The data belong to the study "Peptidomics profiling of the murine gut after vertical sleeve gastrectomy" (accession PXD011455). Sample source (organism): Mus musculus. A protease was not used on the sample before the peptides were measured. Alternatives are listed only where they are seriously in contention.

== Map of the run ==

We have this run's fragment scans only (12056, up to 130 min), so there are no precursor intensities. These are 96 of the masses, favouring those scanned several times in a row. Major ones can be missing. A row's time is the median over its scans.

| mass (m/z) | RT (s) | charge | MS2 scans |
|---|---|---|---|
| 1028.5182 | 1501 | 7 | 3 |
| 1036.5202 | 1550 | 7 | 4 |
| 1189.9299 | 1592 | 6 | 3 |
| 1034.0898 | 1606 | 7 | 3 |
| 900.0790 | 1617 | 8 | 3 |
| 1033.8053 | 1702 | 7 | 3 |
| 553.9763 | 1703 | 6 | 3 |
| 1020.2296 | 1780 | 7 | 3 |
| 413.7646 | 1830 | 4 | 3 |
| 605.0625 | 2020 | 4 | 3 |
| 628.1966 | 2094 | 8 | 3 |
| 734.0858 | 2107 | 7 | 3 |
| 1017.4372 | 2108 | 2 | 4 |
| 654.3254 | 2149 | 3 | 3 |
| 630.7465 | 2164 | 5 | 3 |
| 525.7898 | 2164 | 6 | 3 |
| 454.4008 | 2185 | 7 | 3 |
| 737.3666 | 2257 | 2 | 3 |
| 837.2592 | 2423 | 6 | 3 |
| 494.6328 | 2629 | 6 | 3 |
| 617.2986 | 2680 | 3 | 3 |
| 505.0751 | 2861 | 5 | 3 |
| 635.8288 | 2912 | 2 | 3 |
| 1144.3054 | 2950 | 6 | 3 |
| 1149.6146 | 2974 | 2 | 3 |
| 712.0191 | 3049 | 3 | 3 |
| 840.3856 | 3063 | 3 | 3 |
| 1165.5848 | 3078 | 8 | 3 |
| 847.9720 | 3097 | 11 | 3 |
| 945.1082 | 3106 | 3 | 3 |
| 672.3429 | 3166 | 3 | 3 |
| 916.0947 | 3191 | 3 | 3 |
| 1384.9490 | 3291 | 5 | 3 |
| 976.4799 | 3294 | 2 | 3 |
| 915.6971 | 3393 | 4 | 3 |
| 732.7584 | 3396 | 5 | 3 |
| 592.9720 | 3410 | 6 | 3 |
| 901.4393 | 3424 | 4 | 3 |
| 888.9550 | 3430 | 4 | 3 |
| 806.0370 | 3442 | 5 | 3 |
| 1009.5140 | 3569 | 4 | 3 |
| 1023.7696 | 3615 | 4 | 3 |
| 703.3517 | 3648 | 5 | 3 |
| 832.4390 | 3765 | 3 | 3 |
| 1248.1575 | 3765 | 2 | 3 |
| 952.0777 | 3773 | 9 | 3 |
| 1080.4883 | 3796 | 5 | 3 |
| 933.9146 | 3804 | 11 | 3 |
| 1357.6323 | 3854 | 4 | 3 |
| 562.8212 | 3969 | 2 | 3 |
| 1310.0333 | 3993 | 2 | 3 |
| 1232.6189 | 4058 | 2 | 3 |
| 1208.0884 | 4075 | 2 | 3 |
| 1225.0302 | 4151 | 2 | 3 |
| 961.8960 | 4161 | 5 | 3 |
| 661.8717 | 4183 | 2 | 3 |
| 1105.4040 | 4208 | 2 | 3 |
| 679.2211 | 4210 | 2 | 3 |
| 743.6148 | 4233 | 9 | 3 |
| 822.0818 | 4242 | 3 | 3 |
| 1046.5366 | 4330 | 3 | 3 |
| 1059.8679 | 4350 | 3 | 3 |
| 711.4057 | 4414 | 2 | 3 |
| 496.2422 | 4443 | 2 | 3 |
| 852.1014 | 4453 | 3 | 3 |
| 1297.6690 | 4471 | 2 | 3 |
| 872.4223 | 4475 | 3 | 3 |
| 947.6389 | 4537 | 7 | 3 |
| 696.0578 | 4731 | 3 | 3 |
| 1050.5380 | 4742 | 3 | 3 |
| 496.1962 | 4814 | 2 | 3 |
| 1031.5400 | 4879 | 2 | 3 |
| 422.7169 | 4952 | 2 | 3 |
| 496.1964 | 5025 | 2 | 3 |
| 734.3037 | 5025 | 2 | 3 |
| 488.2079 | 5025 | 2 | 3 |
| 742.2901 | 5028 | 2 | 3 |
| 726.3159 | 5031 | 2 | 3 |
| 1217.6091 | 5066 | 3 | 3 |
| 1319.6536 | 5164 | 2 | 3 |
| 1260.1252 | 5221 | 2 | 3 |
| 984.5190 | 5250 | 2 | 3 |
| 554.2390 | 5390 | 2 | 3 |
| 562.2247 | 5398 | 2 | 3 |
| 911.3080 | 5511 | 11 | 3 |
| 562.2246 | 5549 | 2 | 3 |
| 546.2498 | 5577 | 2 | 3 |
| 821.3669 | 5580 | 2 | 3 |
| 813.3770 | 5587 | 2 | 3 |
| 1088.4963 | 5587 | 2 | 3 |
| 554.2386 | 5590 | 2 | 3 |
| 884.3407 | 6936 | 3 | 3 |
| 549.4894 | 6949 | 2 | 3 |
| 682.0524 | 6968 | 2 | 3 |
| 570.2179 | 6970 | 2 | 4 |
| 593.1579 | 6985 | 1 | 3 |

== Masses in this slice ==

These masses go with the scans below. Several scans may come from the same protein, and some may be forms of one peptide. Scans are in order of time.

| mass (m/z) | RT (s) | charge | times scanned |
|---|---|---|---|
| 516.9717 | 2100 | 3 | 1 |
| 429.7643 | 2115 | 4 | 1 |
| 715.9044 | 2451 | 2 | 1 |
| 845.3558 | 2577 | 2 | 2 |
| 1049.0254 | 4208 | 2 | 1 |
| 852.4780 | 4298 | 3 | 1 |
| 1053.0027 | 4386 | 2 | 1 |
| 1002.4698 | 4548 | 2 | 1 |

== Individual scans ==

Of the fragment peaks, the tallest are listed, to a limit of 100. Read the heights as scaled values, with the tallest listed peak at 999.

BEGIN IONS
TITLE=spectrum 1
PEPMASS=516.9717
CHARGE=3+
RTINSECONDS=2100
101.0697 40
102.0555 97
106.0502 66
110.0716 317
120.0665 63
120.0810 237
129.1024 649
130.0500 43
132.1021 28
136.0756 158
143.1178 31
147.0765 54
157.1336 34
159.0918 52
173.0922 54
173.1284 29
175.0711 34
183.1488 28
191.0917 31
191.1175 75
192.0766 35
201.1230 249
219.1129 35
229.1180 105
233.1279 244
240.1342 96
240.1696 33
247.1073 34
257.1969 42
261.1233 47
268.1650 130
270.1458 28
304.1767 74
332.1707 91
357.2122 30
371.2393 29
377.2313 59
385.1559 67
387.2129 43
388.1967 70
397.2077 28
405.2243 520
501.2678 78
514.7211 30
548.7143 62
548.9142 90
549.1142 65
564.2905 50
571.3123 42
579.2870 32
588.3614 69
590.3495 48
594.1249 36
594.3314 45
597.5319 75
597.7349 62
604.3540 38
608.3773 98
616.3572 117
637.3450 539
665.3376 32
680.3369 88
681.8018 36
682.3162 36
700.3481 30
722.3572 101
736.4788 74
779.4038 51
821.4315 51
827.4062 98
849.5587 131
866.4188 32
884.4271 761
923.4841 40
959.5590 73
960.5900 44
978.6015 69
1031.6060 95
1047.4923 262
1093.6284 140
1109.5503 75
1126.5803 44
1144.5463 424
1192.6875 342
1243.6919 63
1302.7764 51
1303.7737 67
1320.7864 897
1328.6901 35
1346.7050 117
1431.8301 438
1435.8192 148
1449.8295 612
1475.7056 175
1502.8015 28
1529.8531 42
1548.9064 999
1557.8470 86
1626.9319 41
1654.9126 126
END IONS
Assignment: VEKVDELKKKYGI
Chance of being right: 99%
Lower-ranked matches: none
Protein: Acyl-CoA-binding protein (Dbi, P31786)
Annotated peaks:
- p, 1548.91
- y11, 1320.79
- y12, 1449.83
- y12-H2O, 1431.83
- y10, 1192.69
- a2, 201.12
- immonium Y, 136.08
- y9, 1093.63
- y7, 849.56
- b2, 229.12
- y5, 608.38
- immonium E, 102.06
- y6, 736.48
- y8, 978.60
- y11-NH3, 1303.77
- y11-H2O, 1302.78
- b10-H2O^2, 590.35
- y8-H2O, 960.59
- b5, 571.31
- b3, 357.21
- b6, 700.35
- y1, 132.10

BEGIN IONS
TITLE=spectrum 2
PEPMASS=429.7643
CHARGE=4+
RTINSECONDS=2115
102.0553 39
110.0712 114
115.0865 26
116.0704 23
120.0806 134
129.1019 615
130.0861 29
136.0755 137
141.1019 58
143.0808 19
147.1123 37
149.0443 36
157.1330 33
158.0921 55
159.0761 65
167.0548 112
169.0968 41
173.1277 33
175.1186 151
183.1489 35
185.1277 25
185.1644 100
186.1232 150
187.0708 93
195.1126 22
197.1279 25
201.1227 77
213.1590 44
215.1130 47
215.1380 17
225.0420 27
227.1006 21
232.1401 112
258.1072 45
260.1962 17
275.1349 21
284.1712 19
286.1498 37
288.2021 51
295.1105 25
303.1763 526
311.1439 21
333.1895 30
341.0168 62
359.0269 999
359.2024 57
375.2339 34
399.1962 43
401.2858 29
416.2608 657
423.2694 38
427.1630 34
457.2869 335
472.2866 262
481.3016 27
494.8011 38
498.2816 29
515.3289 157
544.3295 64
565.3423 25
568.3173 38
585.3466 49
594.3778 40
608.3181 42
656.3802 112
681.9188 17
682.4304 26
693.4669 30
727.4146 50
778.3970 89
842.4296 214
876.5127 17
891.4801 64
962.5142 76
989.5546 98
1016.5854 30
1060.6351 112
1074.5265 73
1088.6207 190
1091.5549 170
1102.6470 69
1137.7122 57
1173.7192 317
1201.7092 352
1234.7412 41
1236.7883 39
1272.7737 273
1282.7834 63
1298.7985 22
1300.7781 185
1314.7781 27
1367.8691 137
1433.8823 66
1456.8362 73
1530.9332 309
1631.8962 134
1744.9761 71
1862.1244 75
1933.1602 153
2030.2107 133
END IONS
Assignment: GKFM[+15.9949]KPGKVVLVLAGR
Chance of being right: 98%
Lower-ranked matches: none
Protein: Large ribosomal subunit protein eL27 (Rpl27, P61358)
Annotated peaks:
- y4, 416.26
- y3, 303.18
- b11, 1201.71
- a11, 1173.72
- b10, 1088.62
- b12, 1300.78
- y5, 515.33
- y1, 175.12
- b2, 186.12
- immonium F, 120.08
- a10, 1060.64
- y2, 232.14
- b9, 989.55
- b11-CH4SO, 1137.71
- y1-NH3, 158.09
- y2-NH3, 215.11
- b5, 608.32
- b2-NH3, 169.10
- y3-NH3, 286.15
- b3, 333.19

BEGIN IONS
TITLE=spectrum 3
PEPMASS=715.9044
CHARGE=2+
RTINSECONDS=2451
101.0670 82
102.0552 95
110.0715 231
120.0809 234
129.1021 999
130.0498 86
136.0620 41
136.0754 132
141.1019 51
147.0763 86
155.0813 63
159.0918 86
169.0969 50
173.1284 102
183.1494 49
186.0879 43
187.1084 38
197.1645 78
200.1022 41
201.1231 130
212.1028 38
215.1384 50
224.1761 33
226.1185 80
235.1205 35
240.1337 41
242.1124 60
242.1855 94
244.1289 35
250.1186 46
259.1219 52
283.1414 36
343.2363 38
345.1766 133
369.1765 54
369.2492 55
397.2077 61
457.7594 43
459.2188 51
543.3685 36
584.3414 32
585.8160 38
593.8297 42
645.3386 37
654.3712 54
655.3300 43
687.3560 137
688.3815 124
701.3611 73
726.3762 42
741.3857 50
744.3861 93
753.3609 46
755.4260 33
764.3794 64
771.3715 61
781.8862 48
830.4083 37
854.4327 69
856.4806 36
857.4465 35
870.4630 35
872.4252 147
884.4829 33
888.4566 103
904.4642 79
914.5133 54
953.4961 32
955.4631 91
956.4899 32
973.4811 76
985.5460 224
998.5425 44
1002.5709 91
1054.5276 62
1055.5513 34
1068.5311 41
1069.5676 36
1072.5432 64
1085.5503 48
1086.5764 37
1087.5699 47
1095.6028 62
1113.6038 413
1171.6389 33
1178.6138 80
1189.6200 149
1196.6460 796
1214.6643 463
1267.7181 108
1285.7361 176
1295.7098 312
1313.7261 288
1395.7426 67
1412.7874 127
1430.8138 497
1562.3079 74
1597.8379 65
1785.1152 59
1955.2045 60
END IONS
Assignment: KITTVFSHAQTVV
Chance of being right: 99%
Lower-ranked matches: none
Protein: Small ribosomal subunit protein eS27 (Rps27, Q6ZWU9) (or a close relative)
Annotated peaks:
- b11-H2O, 1196.65
- b11, 1214.66
- b10, 1113.60
- b12-H2O, 1295.71
- b12, 1313.73
- immonium F, 120.08
- immonium H, 110.07
- b9, 985.55
- y11, 1189.62
- y8, 888.46
- b2, 242.19
- b10-H2O, 1095.60
- b8, 914.51
- y7, 741.39
- b8^2, 457.76
- b3, 343.24
- b2-H2O, 224.18

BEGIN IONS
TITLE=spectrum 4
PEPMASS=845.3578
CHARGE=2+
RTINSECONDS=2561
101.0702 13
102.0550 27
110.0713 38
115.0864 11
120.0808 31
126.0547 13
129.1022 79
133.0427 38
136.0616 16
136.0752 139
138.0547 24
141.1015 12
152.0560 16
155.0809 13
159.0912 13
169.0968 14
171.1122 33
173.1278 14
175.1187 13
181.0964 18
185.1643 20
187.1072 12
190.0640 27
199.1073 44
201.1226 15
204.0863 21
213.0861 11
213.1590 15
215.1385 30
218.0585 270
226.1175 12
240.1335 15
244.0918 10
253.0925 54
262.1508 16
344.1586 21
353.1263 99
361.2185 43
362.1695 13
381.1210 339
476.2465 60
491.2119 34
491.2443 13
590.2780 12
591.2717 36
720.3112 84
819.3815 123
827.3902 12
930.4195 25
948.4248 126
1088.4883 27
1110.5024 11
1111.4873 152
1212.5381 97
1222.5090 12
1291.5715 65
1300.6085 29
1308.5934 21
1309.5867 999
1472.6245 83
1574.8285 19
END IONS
Assignment: C[+57.0215]GYPTYEVEDDVSR
Chance of being right: 99%
Lower-ranked matches: none
Protein: Chymotrypsin-like elastase family member 2A (Cela2a, P05208)
Annotated peaks:
- y11, 1309.59
- b3, 381.12
- b2, 218.06
- y9, 1111.49
- immonium Y, 136.08
- y8, 948.42
- y7, 819.38
- a3, 353.13
- y10, 1212.54
- y6, 720.31
- y11-H2O, 1291.57
- y4, 476.25
- internal-PT, 199.11
- y3, 361.22
- a1, 133.04
- y5, 591.27
- internal-PTYE, 491.21
- internal-PT-CO, 171.11
- a2, 190.06
- immonium E, 102.06
- y8-H2O, 930.42
- internal-YPT-H2O, 344.16
- internal-PT-H2O, 181.10
- y2, 262.15
- internal-VS-H2O, 169.10
- y1, 175.12
- internal-YPT, 362.17
- internal-PTYEV, 590.28
- internal-VS, 187.11

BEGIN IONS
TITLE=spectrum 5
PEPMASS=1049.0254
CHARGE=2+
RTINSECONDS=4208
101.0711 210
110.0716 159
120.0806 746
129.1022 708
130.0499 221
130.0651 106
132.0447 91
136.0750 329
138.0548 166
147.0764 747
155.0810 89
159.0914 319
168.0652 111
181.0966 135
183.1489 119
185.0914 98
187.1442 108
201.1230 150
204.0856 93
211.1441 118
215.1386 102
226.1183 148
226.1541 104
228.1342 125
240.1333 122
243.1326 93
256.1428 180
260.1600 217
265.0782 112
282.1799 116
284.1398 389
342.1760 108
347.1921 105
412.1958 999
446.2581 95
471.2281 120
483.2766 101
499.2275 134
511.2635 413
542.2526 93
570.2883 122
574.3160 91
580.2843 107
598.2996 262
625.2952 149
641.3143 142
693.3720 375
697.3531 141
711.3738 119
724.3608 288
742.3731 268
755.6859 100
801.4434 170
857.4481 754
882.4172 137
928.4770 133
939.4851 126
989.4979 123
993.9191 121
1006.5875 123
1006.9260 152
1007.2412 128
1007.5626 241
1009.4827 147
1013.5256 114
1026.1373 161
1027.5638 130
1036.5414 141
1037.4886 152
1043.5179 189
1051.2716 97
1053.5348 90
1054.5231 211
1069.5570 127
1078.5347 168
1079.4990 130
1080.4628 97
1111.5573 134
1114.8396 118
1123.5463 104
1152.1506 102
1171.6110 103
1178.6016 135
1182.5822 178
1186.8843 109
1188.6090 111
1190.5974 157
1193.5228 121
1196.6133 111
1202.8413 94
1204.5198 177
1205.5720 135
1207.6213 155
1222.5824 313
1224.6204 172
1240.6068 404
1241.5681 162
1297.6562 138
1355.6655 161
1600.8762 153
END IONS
Assignment: VVGGQEATPNTWPWQVSLQ
Chance of being right: 99%
Lower-ranked matches: none
Protein: Chymotrypsin-like elastase family member 2A (Cela2a, P05208)
Annotated peaks:
- internal-PWQ, 412.20
- y7, 857.45
- y1, 147.08
- internal-PWQV, 511.26
- b12, 1240.61
- immonium W, 159.09
- b12-H2O, 1222.58
- b8-H2O, 724.36
- b8, 742.37
- internal-PWQVS, 598.30
- y1-NH3, 130.05
- y2, 260.16
- b11, 1054.52
- immonium Q, 101.07
- y8, 1043.52
- y11, 1355.67
- b11-NH3, 1037.49
- b7, 641.31
- internal-PNTW, 499.23
- b6, 570.29
- internal-VGGQ, 342.18
- y3, 347.19
- y4, 446.26
- y2-NH3, 243.13
- y5, 574.32

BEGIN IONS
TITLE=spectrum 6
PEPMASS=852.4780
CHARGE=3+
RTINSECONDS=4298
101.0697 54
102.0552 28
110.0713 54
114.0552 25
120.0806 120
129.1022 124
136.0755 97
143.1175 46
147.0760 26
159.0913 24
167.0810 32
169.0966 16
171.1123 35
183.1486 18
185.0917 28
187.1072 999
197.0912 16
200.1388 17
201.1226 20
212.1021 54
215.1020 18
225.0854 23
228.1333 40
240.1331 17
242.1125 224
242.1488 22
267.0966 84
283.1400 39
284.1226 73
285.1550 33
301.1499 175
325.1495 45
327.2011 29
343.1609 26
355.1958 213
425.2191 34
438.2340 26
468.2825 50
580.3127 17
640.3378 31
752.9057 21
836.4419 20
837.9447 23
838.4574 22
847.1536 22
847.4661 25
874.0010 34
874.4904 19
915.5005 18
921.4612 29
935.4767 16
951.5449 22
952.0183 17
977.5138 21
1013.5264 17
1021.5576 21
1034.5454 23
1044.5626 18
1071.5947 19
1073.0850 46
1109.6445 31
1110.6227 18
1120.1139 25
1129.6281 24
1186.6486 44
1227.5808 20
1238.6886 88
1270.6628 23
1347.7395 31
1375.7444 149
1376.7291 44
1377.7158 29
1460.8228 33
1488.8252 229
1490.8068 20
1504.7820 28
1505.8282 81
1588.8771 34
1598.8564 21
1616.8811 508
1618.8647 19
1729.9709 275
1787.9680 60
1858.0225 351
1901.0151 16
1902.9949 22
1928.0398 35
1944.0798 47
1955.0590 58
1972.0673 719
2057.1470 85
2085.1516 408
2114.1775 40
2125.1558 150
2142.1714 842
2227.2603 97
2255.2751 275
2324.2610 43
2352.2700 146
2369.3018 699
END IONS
Assignment: [+42.0106]-AQILPIRFQEHLQLQNLGINPA
Chance of being right: 99%
Lower-ranked matches: none
Protein: Clathrin heavy chain 1 (Cltc, Q68FD5)
Annotated peaks:
- y2, 187.11
- b18, 2142.17
- b16, 1972.07
- b20, 2369.30
- b13, 1616.88
- b17, 2085.15
- b15, 1858.02
- b14, 1729.97
- b19, 2255.28
- b12, 1488.83
- b2, 242.11
- b3, 355.20
- y3, 301.15
- b18-NH3, 2125.16
- b11, 1375.74
- b20-NH3, 2352.27
- immonium F, 120.08
- a19, 2227.26
- b10, 1238.69
- a17, 2057.15
- y3-NH3, 284.12
- b16-NH3, 1955.06
- immonium H, 110.07
- immonium Q, 101.07
- internal-NP, 212.10
- b4, 468.28
- a16, 1944.08
- internal-LG-CO, 143.12
- a18, 2114.18
- internal-NL, 228.13
- y3-H2O, 283.14
- internal-LG, 171.11
- internal-NLG, 285.16
- b9, 1109.64
- a3, 327.20
- immonium E, 102.06
- b1, 114.06
- b2-NH3, 225.09
- internal-QI, 242.15
- b13-H2O, 1598.86
- b18^2, 1071.59
- y18^2, 1044.56
- internal-NL-CO, 200.14
- y2-H2O, 169.10

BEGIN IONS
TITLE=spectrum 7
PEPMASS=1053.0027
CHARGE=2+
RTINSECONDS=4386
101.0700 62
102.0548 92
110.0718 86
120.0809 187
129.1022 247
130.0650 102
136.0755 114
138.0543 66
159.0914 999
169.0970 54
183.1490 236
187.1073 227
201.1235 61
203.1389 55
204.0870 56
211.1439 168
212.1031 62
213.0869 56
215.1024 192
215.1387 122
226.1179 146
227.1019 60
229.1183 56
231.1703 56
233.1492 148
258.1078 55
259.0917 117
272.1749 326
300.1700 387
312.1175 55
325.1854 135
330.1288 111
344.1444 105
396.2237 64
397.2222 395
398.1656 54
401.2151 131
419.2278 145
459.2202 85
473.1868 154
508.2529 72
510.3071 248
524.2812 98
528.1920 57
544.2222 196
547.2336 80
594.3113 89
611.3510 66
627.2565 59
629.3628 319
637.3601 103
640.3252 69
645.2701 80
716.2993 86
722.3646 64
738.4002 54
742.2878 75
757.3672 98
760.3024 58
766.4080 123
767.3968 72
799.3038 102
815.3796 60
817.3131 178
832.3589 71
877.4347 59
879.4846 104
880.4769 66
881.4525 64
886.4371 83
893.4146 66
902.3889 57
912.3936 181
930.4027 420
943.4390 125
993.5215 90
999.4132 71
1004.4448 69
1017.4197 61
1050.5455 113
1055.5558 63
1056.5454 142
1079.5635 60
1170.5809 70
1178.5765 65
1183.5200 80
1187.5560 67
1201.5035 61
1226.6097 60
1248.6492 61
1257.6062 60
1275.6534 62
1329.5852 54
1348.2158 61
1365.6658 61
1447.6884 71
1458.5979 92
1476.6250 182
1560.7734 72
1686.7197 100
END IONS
Assignment: DVEEATDGLSTTQEPIWLT
Chance of being right: 99%
Lower-ranked matches: none
Protein: Endoplasmic reticulum resident protein 27 (Erp27, Q9D8U3)
Annotated peaks:
- immonium W, 159.09
- b9, 930.40
- internal-PIW, 397.22
- y5, 629.36
- internal-PIWL, 510.31
- a2, 187.11
- b5, 544.22
- b2, 215.10
- b14, 1476.63
- b9-H2O, 912.39
- b8, 817.31
- b4, 473.19
- y2, 233.15
- y3, 419.23
- y3-H2O, 401.22
- y2-H2O, 215.14
- internal-EEA, 330.13
- b3, 344.14
- b8-H2O, 799.30
- y1-H2O, 102.05
- b6, 645.27
- b7-H2O, 742.29
- y5-H2O, 611.35
- immonium Q, 101.07
- b6-H2O, 627.26
- b7, 760.30
- internal-EEA-H2O, 312.12
- b13-H2O, 1329.59

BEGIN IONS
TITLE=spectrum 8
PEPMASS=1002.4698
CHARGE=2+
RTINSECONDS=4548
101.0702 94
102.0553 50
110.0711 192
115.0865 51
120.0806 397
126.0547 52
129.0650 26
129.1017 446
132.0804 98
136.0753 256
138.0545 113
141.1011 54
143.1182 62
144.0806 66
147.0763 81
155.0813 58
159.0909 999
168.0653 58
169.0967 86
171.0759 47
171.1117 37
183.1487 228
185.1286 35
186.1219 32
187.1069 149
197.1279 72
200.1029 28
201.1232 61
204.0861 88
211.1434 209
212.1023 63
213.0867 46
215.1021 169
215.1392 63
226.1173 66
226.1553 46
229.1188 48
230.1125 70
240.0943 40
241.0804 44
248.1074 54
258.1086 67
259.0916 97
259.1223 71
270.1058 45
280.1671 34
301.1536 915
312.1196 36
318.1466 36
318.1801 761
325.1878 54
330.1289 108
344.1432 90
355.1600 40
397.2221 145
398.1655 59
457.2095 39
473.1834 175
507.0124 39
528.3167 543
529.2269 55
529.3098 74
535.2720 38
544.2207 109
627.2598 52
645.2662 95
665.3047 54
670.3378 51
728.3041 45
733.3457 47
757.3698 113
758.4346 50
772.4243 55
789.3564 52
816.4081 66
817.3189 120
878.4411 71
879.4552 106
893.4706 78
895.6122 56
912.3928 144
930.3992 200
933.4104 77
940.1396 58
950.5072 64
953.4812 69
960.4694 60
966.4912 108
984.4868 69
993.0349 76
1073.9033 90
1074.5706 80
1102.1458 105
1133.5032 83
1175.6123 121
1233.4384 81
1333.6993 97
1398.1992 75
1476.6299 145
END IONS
Compared with scan 7, this peptide measures about 101.07 Da lighter. The peaks in common include that scan's b2, b3, b4, b5, b6, b8, b9 and b14.
Assignment: DVEEATDGLSTTQEPIWL
Chance of being right: 90%
Lower-ranked matches: none
Protein: Endoplasmic reticulum resident protein 27 (Erp27, Q9D8U3)
Annotated peaks:
- immonium W, 159.09
- y2, 318.18
- y4, 528.32
- b9, 930.40
- b4, 473.18
- b2, 215.10
- a2, 187.11
- internal-PIW, 397.22
- b14, 1476.63
- b9-H2O, 912.39
- b8, 817.32
- b5, 544.22
- internal-EEA, 330.13
- b6, 645.27
- immonium Q, 101.07
- b3, 344.14
- b6-H2O, 627.26
- immonium E, 102.06
- internal-QEP, 355.16
- internal-EEA-H2O, 312.12

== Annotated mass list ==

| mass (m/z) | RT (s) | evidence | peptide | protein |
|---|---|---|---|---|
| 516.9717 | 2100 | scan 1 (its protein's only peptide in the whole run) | VEKVDELKKKYGI | Dbi (rests on one peptide) |
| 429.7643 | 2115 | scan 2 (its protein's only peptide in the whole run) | GKFM[+15.9949]KPGKVVLVLAGR | Rpl27 (rests on one peptide) |
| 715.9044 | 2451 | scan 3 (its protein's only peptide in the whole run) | KITTVFSHAQTVV | Rps27 (or a close relative) (rests on one peptide) |
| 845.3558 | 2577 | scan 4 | C[+57.0215]GYPTYEVEDDVSR | Cela2a |
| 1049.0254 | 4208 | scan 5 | VVGGQEATPNTWPWQVSLQ | Cela2a |
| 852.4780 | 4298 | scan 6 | [+42.0106]-AQILPIRFQEHLQLQNLGINPA | Cltc |
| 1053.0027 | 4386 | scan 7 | DVEEATDGLSTTQEPIWLT | Erp27 |
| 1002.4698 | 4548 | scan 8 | DVEEATDGLSTTQEPIWL | Erp27 |

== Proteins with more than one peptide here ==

- Scans 4 and 5: 2 peptides of Chymotrypsin-like elastase family member 2A (Cela2a, P05208). These scans cover residues 17-49 of its 271 residues.
- Scans 7 and 8: 2 peptides of Endoplasmic reticulum resident protein 27 (Erp27, Q9D8U3). These scans cover residues 26-44 of its 272 residues.